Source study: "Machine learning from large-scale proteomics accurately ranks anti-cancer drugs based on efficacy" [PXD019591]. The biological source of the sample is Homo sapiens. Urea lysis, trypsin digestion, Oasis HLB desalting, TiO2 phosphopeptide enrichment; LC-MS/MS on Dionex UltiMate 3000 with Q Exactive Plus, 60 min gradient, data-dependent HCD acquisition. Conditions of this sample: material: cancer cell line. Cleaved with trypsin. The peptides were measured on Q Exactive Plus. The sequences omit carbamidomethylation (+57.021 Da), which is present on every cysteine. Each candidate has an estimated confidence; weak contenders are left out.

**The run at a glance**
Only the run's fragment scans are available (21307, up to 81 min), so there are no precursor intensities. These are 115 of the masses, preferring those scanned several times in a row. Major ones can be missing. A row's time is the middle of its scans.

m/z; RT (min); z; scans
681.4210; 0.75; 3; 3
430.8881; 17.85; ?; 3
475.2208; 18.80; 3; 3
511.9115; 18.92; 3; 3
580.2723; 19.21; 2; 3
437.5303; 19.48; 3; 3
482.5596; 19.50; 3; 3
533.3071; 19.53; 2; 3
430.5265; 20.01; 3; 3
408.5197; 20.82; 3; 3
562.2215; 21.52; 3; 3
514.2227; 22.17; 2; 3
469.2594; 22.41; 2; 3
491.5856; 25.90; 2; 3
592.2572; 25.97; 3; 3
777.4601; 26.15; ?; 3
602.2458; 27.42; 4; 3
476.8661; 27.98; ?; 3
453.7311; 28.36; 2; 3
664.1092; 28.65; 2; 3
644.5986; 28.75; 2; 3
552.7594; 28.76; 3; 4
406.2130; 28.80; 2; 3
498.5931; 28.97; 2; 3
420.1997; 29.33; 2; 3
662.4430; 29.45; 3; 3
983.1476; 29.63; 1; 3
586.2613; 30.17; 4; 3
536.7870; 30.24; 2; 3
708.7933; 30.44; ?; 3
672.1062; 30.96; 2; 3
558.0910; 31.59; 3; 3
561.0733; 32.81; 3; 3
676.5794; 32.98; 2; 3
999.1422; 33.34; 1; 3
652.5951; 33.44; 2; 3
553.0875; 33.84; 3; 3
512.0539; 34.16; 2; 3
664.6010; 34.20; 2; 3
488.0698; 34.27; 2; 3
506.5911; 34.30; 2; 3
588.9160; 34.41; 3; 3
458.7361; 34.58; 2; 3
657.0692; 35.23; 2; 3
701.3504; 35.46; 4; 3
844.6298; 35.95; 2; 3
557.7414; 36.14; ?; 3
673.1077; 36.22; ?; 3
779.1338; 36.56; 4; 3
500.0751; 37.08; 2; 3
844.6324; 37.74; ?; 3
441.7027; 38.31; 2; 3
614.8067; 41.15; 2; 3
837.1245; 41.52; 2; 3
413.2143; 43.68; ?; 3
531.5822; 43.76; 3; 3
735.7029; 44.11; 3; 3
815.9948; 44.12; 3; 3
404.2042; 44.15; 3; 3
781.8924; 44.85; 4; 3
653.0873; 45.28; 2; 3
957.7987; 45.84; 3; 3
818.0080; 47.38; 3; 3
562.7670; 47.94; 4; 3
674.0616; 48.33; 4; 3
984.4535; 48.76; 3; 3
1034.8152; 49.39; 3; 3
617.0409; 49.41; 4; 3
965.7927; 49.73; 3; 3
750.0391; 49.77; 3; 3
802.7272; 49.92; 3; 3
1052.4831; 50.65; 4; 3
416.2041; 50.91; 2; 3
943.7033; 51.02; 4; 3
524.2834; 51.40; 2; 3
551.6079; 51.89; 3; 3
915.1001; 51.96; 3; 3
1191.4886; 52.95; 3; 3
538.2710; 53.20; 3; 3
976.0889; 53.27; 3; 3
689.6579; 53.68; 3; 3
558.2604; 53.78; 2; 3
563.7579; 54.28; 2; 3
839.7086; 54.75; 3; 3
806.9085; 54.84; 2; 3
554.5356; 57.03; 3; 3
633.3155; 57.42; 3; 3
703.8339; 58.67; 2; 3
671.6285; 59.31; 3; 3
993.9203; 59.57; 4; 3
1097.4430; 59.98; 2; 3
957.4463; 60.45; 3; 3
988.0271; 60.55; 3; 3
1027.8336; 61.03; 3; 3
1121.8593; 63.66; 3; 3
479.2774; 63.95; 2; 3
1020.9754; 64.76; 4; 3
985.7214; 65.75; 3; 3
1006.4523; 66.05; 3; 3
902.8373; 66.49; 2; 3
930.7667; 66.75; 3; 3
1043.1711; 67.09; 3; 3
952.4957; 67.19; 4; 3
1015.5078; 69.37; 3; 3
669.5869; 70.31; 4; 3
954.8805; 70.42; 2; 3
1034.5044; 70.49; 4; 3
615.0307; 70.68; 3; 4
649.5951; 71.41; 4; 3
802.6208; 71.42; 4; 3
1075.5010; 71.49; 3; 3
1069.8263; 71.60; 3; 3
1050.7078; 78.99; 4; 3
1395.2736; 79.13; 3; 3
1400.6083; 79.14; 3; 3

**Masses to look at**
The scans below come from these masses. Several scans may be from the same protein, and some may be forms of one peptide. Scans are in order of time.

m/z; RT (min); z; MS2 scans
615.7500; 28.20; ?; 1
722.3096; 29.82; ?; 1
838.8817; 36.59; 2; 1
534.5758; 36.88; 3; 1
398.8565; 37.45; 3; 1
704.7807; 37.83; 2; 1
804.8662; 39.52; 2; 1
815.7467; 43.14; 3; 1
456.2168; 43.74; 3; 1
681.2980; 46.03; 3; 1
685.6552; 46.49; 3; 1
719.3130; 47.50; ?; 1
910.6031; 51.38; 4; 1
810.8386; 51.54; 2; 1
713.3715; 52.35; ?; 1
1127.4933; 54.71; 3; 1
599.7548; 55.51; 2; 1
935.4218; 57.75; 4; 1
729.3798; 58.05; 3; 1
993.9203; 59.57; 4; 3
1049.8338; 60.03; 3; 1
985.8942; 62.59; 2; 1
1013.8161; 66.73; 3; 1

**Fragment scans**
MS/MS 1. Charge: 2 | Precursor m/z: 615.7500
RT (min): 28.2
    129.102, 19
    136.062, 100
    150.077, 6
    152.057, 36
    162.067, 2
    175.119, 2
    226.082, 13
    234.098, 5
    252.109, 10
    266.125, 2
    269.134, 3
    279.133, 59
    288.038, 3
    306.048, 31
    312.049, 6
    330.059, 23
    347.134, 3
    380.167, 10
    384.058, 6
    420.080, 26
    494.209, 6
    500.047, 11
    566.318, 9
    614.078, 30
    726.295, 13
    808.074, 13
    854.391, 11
Sequences that fit:
1. GGHQNS(ph)YKPY - 0.99
Annotated peaks: 279.133 y2; 726.295 b7-H3PO4; 854.391 b8-H3PO4; 252.109 b3; 380.167 b4; 494.209 b5; 234.098 b3-H2O

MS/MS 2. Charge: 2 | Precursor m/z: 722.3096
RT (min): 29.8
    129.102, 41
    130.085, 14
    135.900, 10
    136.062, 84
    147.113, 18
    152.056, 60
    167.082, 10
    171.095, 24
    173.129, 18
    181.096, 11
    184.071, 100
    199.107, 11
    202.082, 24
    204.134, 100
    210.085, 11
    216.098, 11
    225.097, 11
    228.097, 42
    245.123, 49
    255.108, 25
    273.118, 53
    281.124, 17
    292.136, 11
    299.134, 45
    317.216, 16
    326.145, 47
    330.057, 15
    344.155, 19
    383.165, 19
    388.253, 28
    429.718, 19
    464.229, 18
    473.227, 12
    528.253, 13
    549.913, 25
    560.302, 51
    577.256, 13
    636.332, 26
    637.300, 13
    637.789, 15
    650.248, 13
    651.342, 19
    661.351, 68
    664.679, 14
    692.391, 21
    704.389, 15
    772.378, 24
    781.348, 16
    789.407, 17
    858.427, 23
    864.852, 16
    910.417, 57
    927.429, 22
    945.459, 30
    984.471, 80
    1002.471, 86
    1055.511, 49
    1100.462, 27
Sequences that fit:
1. GSGAAGSS(ph)QTGDALGK - 0.90
2. GSGAAGS(ph)SQTGDALGK - 0.10
Too few site-determining ions to place the modification firmly.
Annotated peaks, taking the likeliest candidate: 204.134 y2; 184.071 b3-H2O; 1002.471 y11-H3PO4; 661.351 y7; 273.118 b4; 560.302 y6; 245.123 a4; 326.145 b5-H2O; 129.102 y1-H2O; 945.459 y10-H3PO4; 388.253 y4; 1100.462 y11; 255.108 b4-H2O; 202.082 b3; 772.378 y8-NH3; 858.427 y9-H3PO4; 383.165 b6-H2O; 344.155 b5; 429.718 y9-H3PO4^2+; 147.113 y1; 789.407 y8; 317.216 y3; 130.085 y1-NH3; 216.098 int. SGA

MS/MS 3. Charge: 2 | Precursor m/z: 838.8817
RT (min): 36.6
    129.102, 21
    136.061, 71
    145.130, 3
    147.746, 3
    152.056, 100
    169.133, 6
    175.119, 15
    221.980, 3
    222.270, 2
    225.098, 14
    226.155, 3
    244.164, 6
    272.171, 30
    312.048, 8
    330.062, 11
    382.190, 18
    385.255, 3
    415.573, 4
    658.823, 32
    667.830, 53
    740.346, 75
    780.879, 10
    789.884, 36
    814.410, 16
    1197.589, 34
Sequences that fit:
1. LMHS(ph)NSLNNSNIPR - 0.55
2. LMHSNS(ph)LNNSNIPR - 0.30
Too few site-determining ions to place the modification firmly.
Annotated peaks, taking the likeliest candidate: 667.830 y12-H3PO4^2+; 789.884 prec-H3PO4^2+; 1197.589 y11-H3PO4; 272.171 y2; 382.190 b3; 814.410 y7; 175.119 y1; 385.255 y3

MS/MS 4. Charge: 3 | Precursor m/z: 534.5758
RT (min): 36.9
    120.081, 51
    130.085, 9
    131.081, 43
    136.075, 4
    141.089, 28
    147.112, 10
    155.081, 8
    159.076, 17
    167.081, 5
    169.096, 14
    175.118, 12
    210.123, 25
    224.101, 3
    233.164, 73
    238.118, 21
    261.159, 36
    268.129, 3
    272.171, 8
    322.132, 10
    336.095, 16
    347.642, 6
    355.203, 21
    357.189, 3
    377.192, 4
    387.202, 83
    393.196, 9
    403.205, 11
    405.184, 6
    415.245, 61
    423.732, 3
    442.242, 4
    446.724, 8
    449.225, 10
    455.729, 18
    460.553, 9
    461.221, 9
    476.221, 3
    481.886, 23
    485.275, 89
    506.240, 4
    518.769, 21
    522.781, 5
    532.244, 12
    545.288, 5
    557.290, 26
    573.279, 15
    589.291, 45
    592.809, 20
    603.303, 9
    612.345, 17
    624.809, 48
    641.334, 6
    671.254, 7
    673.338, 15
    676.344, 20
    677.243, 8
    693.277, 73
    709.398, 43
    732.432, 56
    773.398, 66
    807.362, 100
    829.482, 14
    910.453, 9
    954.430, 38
Sequences that fit:
1. SAPAS(ph)PTHPGLM(ox)SPR - 0.90
2. SAPASPT(ph)HPGLM(ox)SPR - 0.05
Too few site-determining ions to place the modification firmly.
Annotated peaks, taking the likeliest candidate: 387.202 y7^2+; 773.398 y7; 624.809 y12-H3PO4^2+; 589.291 y11-H3PO4^2+; 131.081 a2; 709.398 y7-CH4SO; 481.886 y13^3+; 355.203 y7-CH4SO^2+; 238.118 b3-H2O; 676.344 y6; 455.729 y8^2+; 612.345 y6-CH4SO; 159.076 b2; 336.095 int. PAS(ph); 673.338 y13-H3PO4^2+; 573.279 b12-H3PO4^2+; 175.118 y1; 910.453 y8; 446.724 y8-H2O^2+; 272.171 y2; 671.254 int. PAS(ph)PTH; 442.242 y4-CH4SO; 506.240 y4; 423.732 y8-CH4SO^2+

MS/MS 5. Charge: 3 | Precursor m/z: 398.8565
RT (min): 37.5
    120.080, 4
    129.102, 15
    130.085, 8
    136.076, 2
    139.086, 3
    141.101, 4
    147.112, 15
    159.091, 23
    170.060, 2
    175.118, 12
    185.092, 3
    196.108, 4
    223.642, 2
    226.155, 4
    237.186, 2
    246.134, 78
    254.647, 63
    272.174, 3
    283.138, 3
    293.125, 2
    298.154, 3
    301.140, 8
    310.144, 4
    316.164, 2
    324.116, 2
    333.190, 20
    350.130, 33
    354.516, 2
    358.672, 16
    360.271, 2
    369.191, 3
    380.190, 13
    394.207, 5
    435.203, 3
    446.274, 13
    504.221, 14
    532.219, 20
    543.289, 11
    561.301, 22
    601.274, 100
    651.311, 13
Sequences that fit:
1. KPSGS(ph)PDLWK - 0.90
2. KPS(ph)GSPDLWK - 0.10
Too few site-determining ions to place the modification firmly.
Annotated peaks, taking the likeliest candidate: 159.091 imm(W); 561.301 y4; 333.190 y2; 129.102 y1-H2O; 147.112 y1; 446.274 y3; 651.311 b7-H3PO4; 543.289 y4-H2O; 130.085 y1-NH3; 226.155 b2; 316.164 y2-NH3; 223.642 y3^2+

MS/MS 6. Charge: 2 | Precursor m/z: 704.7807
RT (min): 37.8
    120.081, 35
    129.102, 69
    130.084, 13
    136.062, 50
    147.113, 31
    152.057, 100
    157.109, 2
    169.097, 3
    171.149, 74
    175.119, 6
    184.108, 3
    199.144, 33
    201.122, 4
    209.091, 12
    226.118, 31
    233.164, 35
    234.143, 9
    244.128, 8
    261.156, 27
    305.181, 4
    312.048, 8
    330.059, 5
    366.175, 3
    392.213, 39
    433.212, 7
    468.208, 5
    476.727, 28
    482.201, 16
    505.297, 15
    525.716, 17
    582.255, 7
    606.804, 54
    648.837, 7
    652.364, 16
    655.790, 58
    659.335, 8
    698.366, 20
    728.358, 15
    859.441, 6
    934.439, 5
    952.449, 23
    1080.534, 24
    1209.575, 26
Sequences that fit: unassigned

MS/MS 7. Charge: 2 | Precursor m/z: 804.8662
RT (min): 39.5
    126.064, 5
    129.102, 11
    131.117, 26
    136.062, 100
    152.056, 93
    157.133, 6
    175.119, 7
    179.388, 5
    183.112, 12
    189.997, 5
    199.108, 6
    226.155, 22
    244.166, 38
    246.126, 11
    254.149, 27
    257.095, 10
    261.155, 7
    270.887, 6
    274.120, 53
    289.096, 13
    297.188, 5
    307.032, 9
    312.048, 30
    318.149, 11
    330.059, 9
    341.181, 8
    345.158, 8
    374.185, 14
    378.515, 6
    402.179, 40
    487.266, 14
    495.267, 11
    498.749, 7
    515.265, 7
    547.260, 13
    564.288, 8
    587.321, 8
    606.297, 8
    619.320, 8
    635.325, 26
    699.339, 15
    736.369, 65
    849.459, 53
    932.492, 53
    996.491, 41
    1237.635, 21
Sequences that fit:
1. LCAGIM(ox)ITAS(ph)HNPK - 0.98
Annotated peaks: 736.369 y7-H3PO4; 849.459 y8-H3PO4; 274.120 b2; 996.491 y9-H3PO4; 402.179 b4; 244.166 y2; 635.325 y6-H3PO4; 226.155 y2-H2O; 1237.635 y12-H3PO4; 699.339 y13-H3PO4^2+; 487.266 a5; 374.185 a4; 289.096 int. CAG; 246.126 a2; 318.149 int. GIM(ox); 129.102 y1-H2O; 495.267 y4; 619.320 y12-H3PO4^2+; 345.158 b3; 341.181 y3-NH3; 564.288 y5-H3PO4; 515.265 b5; 498.749 y9-H3PO4^2+

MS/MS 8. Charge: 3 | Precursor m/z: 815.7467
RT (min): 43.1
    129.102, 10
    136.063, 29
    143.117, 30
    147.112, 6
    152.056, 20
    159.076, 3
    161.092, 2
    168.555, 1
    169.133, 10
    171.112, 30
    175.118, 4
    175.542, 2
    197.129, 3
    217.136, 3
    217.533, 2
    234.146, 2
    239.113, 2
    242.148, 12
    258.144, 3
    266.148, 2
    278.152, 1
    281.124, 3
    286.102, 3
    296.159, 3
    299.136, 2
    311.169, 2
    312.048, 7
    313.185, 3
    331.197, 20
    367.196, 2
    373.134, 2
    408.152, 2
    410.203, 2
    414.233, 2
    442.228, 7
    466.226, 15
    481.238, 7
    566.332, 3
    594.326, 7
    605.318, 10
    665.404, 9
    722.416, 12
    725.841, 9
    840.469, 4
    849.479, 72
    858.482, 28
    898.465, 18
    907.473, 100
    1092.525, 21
Sequences that fit:
1. GIASTSDPPTANIKPTPVVST(ph)PSK - 0.60
2. GIASTSDPPTANIKPTPVVS(ph)TPSK - 0.15
3. GIASTSDPPTANIKPT(ph)PVVSTPSK - 0.10
Too few site-determining ions to place the modification firmly.
Annotated peaks, taking the likeliest candidate: 907.473 y17^2+; 143.117 a2; 171.112 b2; 858.482 y17-H3PO4^2+; 1092.525 y10; 331.197 y3; 898.465 y17-H2O^2+; 242.148 b3; 129.102 y1-H2O; 169.133 int. PV-CO; 594.326 int. PPTANI; 481.238 int. PPTAN; 147.112 y1; 296.159 int. PPT; 197.129 int. PV; 313.185 y3-H2O; 159.076 int. AS; 414.233 y4-H3PO4; 367.196 int. PPTA; 311.169 b4-H2O; 234.146 y2

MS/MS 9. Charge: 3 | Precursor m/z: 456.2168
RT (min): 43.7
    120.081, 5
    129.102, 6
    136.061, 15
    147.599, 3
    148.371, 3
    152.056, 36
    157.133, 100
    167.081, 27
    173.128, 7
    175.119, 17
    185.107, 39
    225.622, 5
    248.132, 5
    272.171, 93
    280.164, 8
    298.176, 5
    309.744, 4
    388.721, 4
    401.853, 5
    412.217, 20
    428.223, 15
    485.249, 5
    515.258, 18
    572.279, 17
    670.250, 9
Sequences that fit:
1. ALPSLNTGSSS(ph)PR - 0.80
2. ALPSLNTGSS(ph)SPR - 0.10
Too few site-determining ions to place the modification firmly.
Annotated peaks, taking the likeliest candidate: 157.133 a2; 272.171 y2; 412.217 int. PSLN; 515.258 y5-H3PO4; 572.279 y6-H3PO4; 175.119 y1; 428.223 y4-H3PO4; 670.250 y6; 280.164 int. LPS-H2O; 298.176 int. LPS

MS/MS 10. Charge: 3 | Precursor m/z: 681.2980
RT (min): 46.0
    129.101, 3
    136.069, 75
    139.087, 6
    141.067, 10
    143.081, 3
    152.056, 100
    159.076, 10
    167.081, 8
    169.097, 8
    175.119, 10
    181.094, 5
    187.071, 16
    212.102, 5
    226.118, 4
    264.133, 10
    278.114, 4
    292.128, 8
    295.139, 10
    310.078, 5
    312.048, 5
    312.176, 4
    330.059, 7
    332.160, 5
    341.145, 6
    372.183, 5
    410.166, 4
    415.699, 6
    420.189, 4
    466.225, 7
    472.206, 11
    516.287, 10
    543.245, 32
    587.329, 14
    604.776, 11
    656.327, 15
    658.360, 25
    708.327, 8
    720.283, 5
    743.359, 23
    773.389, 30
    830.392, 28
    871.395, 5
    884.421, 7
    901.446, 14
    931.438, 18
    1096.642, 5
Sequences that fit:
1. AAS(ph)PQDLAGGYTSSLACHR - 0.99
Annotated peaks: 543.245 y4; 830.392 y7; 743.359 y6; 931.438 y8; 656.327 y5; 472.206 y3; 604.776 y11^2+; 175.119 y1; 466.225 y8^2+; 415.699 y7^2+; 341.145 int. PQD; 212.102 b3-H3PO4; 310.078 b3; 372.183 y6^2+; 278.114 int. GGY; 312.176 y2; 143.081 b2

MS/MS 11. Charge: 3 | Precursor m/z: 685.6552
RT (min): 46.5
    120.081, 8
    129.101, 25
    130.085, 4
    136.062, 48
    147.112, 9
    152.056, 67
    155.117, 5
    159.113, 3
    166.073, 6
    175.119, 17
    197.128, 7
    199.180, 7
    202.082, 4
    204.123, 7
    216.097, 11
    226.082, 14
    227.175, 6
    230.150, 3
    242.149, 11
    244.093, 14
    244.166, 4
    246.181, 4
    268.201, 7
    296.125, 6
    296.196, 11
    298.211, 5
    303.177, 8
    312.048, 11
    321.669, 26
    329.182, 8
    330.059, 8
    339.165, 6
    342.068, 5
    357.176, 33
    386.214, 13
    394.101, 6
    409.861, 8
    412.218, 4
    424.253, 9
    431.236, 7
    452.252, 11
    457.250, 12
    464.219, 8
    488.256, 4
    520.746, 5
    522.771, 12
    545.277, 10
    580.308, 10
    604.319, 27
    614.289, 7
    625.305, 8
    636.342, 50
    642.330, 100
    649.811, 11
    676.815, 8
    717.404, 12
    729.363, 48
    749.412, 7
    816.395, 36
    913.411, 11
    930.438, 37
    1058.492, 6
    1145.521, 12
Sequences that fit:
1. SSS(ph)LIQLTSQNSSPNQQR - 0.35
2. SS(ph)SLIQLTSQNSSPNQQR - 0.30
3. S(ph)SSLIQLTSQNSSPNQQR - 0.25
Too few site-determining ions to place the modification firmly.
Annotated peaks, taking the likeliest candidate: 642.330 y5; 729.363 y6; 930.438 y8; 816.395 y7; 357.176 b4-H3PO4; 321.669 y5^2+; 175.119 y1; 244.093 b3-H3PO4; 1145.521 y10; 216.097 int. SQ; 242.149 int. IQ; 913.411 y8-NH3; 545.277 y4; 625.305 y5-NH3; 303.177 y2; 431.236 y3; 199.180 int. LI-CO; 1058.492 y9; 227.175 int. LI; 342.068 b3; 520.746 y9-H2O^2+; 202.082 int. NS

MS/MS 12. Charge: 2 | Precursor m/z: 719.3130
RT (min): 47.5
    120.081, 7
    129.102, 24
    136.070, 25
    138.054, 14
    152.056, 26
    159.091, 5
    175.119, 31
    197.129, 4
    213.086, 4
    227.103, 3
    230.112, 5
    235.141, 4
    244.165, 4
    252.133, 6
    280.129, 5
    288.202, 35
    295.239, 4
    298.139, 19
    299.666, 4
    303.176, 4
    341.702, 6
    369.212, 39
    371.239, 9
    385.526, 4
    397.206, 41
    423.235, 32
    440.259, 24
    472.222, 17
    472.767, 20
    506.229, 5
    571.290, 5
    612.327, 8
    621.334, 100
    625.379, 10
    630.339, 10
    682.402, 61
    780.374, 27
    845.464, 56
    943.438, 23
Sequences that fit:
1. (pyro)-QSVVYGGKS(ph)T(ph)IR - 0.80
2. (pyro)-QSVVY(ph)GGKST(ph)IR - 0.15
Too few site-determining ions to place the modification firmly.
Annotated peaks, taking the likeliest candidate: 397.206 b4; 369.212 a4; 288.202 y2; 175.119 y1; 780.374 y7-H3PO4; 943.438 y8-H3PO4; 298.139 b3; 472.222 y8-H3PO4^2+; 371.239 y3-H3PO4; 571.290 y10-H3PO4^2+; 280.129 b3-H2O

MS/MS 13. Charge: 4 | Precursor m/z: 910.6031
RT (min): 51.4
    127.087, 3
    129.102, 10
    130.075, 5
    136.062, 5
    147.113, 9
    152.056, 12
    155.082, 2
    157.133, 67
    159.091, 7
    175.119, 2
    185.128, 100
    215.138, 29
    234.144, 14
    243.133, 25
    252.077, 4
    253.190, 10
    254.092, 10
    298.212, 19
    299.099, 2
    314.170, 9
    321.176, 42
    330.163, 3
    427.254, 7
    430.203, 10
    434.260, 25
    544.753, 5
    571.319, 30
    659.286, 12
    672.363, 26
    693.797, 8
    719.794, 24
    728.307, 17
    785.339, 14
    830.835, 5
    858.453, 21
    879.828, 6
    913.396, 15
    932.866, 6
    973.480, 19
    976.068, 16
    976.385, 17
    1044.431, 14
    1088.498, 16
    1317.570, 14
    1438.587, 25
Sequences that fit:
1. IALES(ph)EGRPEEQMESDNCS(ph)GGDDDWTHLSSK - 0.50
2. IALESEGRPEEQMES(ph)DNCS(ph)GGDDDWTHLSSK - 0.45
Too few site-determining ions to place the modification firmly.
Annotated peaks, taking the likeliest candidate: 185.128 b2; 157.133 a2; 321.176 y3; 571.319 y5; 215.138 int. LE-CO; 672.363 y6; 434.260 y4; 243.133 int. LE; 973.480 y8; 298.212 b3; 1088.498 y9; 234.144 y2; 1317.570 y12; 659.286 y12^2+; 129.102 y1-H2O; 147.113 y1; 314.170 int. ALE; 693.797 y13-H3PO4^2+; 159.091 imm(W); 427.254 b4; 932.866 b16-NH3^2+; 879.828 y15^2+; 830.835 y15-H3PO4^2+; 544.753 y9^2+

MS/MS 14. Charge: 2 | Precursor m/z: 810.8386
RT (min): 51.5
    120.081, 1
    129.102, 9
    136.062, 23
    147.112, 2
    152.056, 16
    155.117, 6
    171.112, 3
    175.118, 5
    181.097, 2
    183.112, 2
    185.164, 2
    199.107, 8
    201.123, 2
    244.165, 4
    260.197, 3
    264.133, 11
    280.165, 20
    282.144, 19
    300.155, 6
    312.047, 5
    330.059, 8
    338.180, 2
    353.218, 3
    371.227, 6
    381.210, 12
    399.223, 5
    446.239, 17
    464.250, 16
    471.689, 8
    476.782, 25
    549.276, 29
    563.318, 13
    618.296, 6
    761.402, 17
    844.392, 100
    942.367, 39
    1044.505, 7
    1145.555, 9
Sequences that fit:
1. S(ph)LPTTVPES(ph)PNYR - 0.95
Annotated peaks: 844.392 y7-H3PO4; 942.367 y7; 549.276 y4; 280.165 b3-H3PO4; 282.144 int. PTT-H2O; 381.210 b4-H3PO4; 1145.555 y10-H3PO4; 471.689 y7^2+; 199.107 int. PT; 1044.505 y9-H3PO4; 618.296 y5-H3PO4; 300.155 int. PTT; 399.223 int. PTTV; 175.118 y1; 171.112 int. PT-CO; 181.097 int. PT-H2O; 338.180 y2; 201.123 int. TV; 183.112 b2-H3PO4

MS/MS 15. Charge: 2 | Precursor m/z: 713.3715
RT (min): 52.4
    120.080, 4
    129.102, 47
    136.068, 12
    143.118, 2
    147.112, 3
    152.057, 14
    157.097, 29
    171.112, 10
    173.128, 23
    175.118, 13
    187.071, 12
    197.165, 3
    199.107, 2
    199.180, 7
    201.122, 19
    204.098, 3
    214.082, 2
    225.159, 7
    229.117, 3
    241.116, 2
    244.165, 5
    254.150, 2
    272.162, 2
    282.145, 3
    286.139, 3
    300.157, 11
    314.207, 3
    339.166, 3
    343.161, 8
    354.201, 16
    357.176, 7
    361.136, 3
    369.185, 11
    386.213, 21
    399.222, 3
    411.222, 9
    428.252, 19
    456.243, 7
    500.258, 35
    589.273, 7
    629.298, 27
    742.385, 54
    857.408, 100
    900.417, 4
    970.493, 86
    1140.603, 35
Sequences that fit:
1. GVEGLIDIENPNR - 0.99
Annotated peaks: 857.408 y7; 970.493 y8; 742.385 y6; 129.102 a2; 1140.603 y10; 500.258 y4; 157.097 b2; 629.298 y5; 386.213 y3; 201.122 int. VE-CO; 428.252 a5; 175.118 y1; 187.071 int. EG; 369.185 y3-NH3; 300.157 int. EGL; 171.112 int. GL; 343.161 b4; 357.176 int. IEN; 456.243 b5; 339.166 int. IEN-H2O; 282.145 int. EGL-H2O; 229.117 int. VE; 286.139 b3; 399.222 int. VEGL; 143.118 int. GL-CO

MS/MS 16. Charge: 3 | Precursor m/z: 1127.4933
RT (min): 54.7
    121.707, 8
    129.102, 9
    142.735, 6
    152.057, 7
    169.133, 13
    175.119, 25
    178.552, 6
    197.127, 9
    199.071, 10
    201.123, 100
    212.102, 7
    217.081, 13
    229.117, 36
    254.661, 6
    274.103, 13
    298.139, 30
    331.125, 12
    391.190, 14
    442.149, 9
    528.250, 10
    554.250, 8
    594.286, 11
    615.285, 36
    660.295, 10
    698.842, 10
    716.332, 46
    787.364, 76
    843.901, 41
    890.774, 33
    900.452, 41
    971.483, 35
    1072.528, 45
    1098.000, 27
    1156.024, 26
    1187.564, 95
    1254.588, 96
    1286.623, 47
Sequences that fit:
1. DISEGGESPVVQS(ph)DEEEVQVDTALATSHTDR - 0.65
2. DISEGGES(ph)PVVQSDEEEVQVDTALATSHTDR - 0.20
3. anything else - 0.15
Too few site-determining ions to place the modification firmly.
Annotated peaks, taking the likeliest candidate: 201.123 a2; 1254.588 y23-H3PO4^2+; 1187.564 y11; 787.364 y7; 1286.623 y12; 716.332 y6; 1072.528 y10; 900.452 y8; 615.285 y5; 229.117 b2; 971.483 y9; 298.139 b3-H2O; 175.119 y1; 391.190 y3; 169.133 int. PV-CO; 274.103 int. SEG; 217.081 int. SE; 331.125 int. SEGG; 594.286 y11^2+; 528.250 y4; 199.071 int. SE-H2O; 698.842 y13-H2O^2+; 197.127 int. PV

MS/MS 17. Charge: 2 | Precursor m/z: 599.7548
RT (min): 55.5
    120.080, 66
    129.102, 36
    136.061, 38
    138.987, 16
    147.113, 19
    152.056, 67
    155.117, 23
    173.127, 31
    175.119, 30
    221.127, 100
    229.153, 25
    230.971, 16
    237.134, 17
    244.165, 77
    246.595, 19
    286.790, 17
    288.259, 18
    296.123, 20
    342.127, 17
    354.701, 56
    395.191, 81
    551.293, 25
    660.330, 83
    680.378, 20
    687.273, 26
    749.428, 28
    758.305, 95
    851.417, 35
Sequences that fit:
1. (pyro)-QETVADFT(ph)PK - 0.99
Annotated peaks: 758.305 y6; 660.330 y6-H3PO4; 244.165 y2; 120.080 imm(F); 129.102 y1-H2O; 687.273 y5; 147.113 y1; 342.127 b3

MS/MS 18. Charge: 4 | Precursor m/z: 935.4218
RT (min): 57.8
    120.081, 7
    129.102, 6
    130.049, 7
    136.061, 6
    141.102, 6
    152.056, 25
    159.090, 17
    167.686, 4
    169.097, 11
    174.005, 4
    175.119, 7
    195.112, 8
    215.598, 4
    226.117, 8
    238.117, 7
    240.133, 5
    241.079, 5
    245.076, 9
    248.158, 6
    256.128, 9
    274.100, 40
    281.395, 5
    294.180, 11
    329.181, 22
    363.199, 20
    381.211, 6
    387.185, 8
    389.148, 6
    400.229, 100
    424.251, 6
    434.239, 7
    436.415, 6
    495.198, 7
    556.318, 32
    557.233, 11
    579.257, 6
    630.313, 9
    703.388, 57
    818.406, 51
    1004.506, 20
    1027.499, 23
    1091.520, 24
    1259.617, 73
Sequences that fit:
1. SGEIPSEQHPGASAS(ph)PPCASPPVSAPASWDFGVPQR via the M+1 peak - 0.45
2. SGEIPSEQHPGASASPPCAS(ph)PPVSAPASWDFGVPQR via the M+1 peak - 0.20
3. SGEIPS(ph)EQHPGASASPPCASPPVSAPASWDFGVPQR via the M+1 peak - 0.10
4. SGEIPSEQHPGAS(ph)ASPPCASPPVSAPASWDFGVPQR via the M+1 peak - 0.10
5. anything else - 0.15
Too few site-determining ions to place the modification firmly.
Annotated peaks, taking the likeliest candidate: 400.229 y3; 1259.617 y11; 703.388 y6; 818.406 y7; 274.100 b3; 556.318 y5; 1091.520 y9; 1004.506 y8; 159.090 imm(W); 294.180 int. PPV; 169.097 int. AP; 557.233 int. PASWD; 256.128 int. ASP; 630.313 y11^2+; 195.112 int. PP; 226.117 int. PQ; 387.185 b4; 175.119 y1; 238.117 int. ASP-H2O; 120.081 imm(F); 141.102 int. AP-CO; 381.211 int. SPPV; 240.133 int. APA

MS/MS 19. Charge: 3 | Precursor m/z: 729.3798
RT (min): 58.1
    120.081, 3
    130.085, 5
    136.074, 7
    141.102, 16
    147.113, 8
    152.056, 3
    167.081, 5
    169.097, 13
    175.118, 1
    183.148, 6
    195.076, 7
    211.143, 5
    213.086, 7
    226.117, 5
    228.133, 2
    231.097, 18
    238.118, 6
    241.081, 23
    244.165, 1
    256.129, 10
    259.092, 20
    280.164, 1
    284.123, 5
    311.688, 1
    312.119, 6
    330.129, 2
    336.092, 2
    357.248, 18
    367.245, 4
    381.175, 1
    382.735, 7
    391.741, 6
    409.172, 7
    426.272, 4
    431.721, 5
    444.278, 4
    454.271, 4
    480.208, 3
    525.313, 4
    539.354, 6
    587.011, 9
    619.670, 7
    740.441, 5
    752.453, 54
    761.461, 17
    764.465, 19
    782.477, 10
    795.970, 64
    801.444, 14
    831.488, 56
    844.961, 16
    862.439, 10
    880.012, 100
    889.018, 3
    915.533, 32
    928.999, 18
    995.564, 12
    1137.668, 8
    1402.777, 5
Sequences that fit:
1. EEAPASPLRPLYPQIS(ph)PLK - 0.99
Annotated peaks: 880.012 y16-H3PO4^2+; 795.970 y14-H3PO4^2+; 831.488 y15-H3PO4^2+; 752.453 y13-H3PO4^2+; 915.533 y17-H3PO4^2+; 241.081 b2-H2O; 259.092 b2; 764.465 y7-H3PO4; 357.248 y3; 231.097 a2; 928.999 y16^2+; 844.961 y14^2+; 141.102 int. AP-CO; 801.444 y13^2+; 169.097 int. AP; 256.129 int. PAS; 862.439 y7; 1137.668 y10-H3PO4; 147.113 y1; 136.074 imm(Y); 382.735 y7-H3PO4^2+; 619.670 y16^3+; 409.172 b4-H2O; 238.118 int. PAS-H2O; 539.354 y5-H3PO4; 183.148 int. PL-CO; 312.119 b3-H2O; 740.441 int. PLRPLY; 211.143 int. PL; 226.117 int. PQ; 431.721 y7^2+; 130.085 y1-NH3; 367.245 int. PLR; 426.272 y4-H3PO4; 480.208 b5-H2O; 330.129 b3

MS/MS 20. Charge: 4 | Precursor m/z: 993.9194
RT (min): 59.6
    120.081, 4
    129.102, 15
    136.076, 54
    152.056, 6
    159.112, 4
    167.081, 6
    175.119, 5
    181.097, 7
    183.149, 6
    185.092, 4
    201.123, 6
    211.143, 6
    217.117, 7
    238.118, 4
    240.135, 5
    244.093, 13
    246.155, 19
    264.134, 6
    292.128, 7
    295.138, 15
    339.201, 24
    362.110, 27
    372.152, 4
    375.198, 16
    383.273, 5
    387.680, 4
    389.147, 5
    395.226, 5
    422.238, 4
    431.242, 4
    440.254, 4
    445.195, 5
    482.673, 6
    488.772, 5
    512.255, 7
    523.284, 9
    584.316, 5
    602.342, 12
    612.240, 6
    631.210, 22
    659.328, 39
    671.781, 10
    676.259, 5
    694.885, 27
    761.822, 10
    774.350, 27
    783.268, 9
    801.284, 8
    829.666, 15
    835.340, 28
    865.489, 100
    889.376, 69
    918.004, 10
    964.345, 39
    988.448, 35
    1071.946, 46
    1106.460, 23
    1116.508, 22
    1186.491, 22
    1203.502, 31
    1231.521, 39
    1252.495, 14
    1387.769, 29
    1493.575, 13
Sequences that fit:
1. AGPTLTDENGDDLGLPPS(ph)PGDTSYYQDQVDDFHEAR - 0.90
Annotated peaks: 889.376 y7; 136.076 imm(Y); 1071.946 y18^2+; 659.328 y5; 1231.521 y10; 988.448 y8; 1203.502 y21-H3PO4^2+; 835.340 y21^3+; 774.350 y6; 362.110 int. PPS(ph); 1106.460 y29^3+; 1116.508 y9; 1186.491 b12; 631.210 int. PPS(ph)PGD; 246.155 y2; 375.198 y3; 1252.495 y21^2+; 244.093 int. EN; 671.781 y11-NH3^2+; 761.822 y12^2+; 523.284 b6-H2O; 512.255 y4; 292.128 int. YQ; 211.143 int. LP; 183.149 int. LP-CO; 264.134 int. YQ-CO; 445.195 y7^2+; 175.119 y1; 372.152 int. QDQ; 120.081 imm(F); 422.238 b5-H2O; 387.680 y6^2+; 440.254 b5

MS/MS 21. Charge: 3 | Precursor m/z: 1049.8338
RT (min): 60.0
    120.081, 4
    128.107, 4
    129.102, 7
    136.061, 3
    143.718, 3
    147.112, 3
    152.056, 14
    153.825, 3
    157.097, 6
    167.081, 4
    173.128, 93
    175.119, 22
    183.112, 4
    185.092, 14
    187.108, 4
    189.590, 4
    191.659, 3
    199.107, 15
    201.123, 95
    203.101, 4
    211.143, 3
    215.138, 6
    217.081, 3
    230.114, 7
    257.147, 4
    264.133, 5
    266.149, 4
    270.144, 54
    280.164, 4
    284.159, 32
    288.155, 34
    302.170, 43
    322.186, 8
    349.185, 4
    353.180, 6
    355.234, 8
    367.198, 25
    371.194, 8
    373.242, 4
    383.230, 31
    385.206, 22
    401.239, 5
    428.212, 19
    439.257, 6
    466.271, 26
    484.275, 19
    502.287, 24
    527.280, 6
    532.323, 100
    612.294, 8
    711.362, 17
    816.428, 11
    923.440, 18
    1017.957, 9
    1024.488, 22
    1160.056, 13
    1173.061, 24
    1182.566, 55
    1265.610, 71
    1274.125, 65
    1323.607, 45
Sequences that fit:
1. TVSLTPSPTTQVETPDLVDHDNTS(ph)PLFR - 0.80
2. TVSLTPSPTTQVETPDLVDHDNT(ph)SPLFR - 0.10
Too few site-determining ions to place the modification firmly.
Annotated peaks, taking the likeliest candidate: 532.323 y4; 201.123 b2; 173.128 a2; 1182.566 y21-H3PO4^2+; 270.144 b3-H2O; 1323.607 y23^2+; 302.170 int. SLT; 288.155 b3; 284.159 int. SLT-H2O; 383.230 b4-H2O; 502.287 b5; 175.119 y1; 428.212 int. PTTQ; 484.275 b5-H2O; 199.107 int. TP; 185.092 int. PS; 816.428 y7-H3PO4; 1017.957 y17^2+; 612.294 int. PSPTTQ; 322.186 y2; 230.114 int. TQ; 215.138 int. LT; 527.280 int. PTTQV; 157.097 int. PS-CO; 401.239 b4; 167.081 int. PS-H2O; 203.101 int. TT; 183.112 b2-H2O; 373.242 a4; 187.108 int. VS; 120.081 imm(F); 211.143 int. PL

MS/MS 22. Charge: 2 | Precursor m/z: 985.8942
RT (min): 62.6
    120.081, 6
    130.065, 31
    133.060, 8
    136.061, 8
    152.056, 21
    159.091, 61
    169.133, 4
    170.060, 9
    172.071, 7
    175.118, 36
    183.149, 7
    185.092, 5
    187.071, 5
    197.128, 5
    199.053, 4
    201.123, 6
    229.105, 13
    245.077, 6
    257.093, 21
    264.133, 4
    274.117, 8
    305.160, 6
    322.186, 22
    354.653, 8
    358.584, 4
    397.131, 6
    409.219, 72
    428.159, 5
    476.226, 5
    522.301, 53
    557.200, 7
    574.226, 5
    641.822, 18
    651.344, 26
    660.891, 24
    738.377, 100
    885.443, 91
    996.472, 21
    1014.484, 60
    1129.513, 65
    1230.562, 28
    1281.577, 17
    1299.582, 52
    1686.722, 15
Sequences that fit:
1. WSGNES(ph)TDEFSELSFR - 0.98
Annotated peaks: 738.377 y6; 885.443 y7; 409.219 y3; 1129.513 y9; 159.091 imm(W); 1014.484 y8; 522.301 y4; 1299.582 y11-H3PO4; 175.118 y1; 1230.562 y10; 651.344 y5; 322.186 y2; 996.472 y8-H2O; 1686.722 y15-H3PO4; 274.117 b2; 172.071 int. GN; 557.200 b5-NH3; 201.123 int. LS; 120.081 imm(F); 245.077 int. DE; 305.160 y2-NH3; 428.159 b4-NH3; 574.226 b5

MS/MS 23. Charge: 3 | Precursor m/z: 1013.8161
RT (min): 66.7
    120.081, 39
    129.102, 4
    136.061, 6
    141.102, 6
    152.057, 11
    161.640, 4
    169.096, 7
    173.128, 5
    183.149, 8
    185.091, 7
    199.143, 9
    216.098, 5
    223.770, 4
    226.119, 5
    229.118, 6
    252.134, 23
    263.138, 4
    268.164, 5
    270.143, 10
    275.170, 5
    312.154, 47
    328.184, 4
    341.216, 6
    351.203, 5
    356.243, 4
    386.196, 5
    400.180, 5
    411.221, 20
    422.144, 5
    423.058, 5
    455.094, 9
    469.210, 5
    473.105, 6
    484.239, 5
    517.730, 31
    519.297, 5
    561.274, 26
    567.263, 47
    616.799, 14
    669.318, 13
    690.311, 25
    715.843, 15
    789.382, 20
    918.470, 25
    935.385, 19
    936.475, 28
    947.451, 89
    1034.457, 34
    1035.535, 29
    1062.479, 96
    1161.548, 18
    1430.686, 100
Sequences that fit:
1. SPSQS(ph)SLPAVVVETFPATVN(deam)GTVEGGSGAGR - 0.90
Annotated peaks: 1430.686 y16; 1062.479 y12; 947.451 y11; 120.081 imm(F); 1034.457 b10; 1035.535 b11-H3PO4; 936.475 b10-H3PO4; 561.274 y7; 690.311 y8; 252.134 int. PAT-H2O; 789.382 y9; 935.385 b9; 1161.548 y13; 715.843 y16^2+; 669.318 b7-H3PO4; 270.143 int. PAT; 199.143 int. VV; 169.096 int. PA; 185.091 b2; 229.118 int. VE; 141.102 int. PA-CO; 216.098 int. SQ; 400.180 b4; 386.196 y9-H2O^2+; 484.239 int. PATVN(deam); 268.164 int. PAV; 328.184 int. VVE

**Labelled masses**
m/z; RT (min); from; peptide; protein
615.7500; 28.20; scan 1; GGHQNS(ph)YKPY; HNRNPD
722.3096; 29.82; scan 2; GSGAAGSS(ph)QTGDALGK (site uncertain); TCF4
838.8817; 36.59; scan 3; LMHS(ph)NSLNNSNIPR (site uncertain); PDE4A
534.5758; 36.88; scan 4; SAPAS(ph)PTHPGLM(ox)SPR (site uncertain); FOXK1
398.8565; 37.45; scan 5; KPSGS(ph)PDLWK (site uncertain); CHAMP1
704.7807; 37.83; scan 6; unknown; -
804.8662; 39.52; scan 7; LCAGIM(ox)ITAS(ph)HNPK; PGM2
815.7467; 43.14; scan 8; GIASTSDPPTANIKPTPVVST(ph)PSK (site uncertain); TPR
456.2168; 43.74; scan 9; ALPSLNTGSSS(ph)PR (site uncertain); TRAFD1
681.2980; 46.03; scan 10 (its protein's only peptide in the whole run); AAS(ph)PQDLAGGYTSSLACHR; MNAT1 (rests on one peptide)
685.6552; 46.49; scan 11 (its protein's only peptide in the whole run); SSS(ph)LIQLTSQNSSPNQQR (site uncertain); CPSF4 (rests on one peptide)
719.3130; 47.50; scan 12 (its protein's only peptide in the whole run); (pyro)-QSVVYGGKS(ph)T(ph)IR (site uncertain); PRPF31 (rests on one peptide)
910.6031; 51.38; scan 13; IALES(ph)EGRPEEQMESDNCS(ph)GGDDDWTHLSSK (site uncertain); SQSTM1
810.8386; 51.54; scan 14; S(ph)LPTTVPES(ph)PNYR; LARP1
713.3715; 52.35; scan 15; GVEGLIDIENPNR; PDAP1
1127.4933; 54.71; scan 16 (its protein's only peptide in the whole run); DISEGGESPVVQS(ph)DEEEVQVDTALATSHTDR (site uncertain); DTNBP1 (rests on one peptide)
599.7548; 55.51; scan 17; (pyro)-QETVADFT(ph)PK; PRPF40A
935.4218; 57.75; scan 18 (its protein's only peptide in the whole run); SGEIPSEQHPGASAS(ph)PPCASPPVSAPASWDFGVPQR via the M+1 peak (site uncertain); DLX2 (rests on one peptide)
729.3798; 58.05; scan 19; EEAPASPLRPLYPQIS(ph)PLK; FOXK1
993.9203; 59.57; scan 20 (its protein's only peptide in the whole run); AGPTLTDENGDDLGLPPS(ph)PGDTSYYQDQVDDFHEAR; UTP3 (rests on one peptide)
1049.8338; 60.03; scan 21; TVSLTPSPTTQVETPDLVDHDNTS(ph)PLFR (site uncertain); PTPN12
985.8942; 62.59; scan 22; WSGNES(ph)TDEFSELSFR; LRCH4
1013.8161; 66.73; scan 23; SPSQS(ph)SLPAVVVETFPATVN(deam)GTVEGGSGAGR; a variant or close relative of BIN1

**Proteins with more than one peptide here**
- Scans 4 and 19: 2 peptides of Forkhead box protein K1 (FOXK1, P85037). These scans cover residues 208-226 and 416-430 of its 733 residues.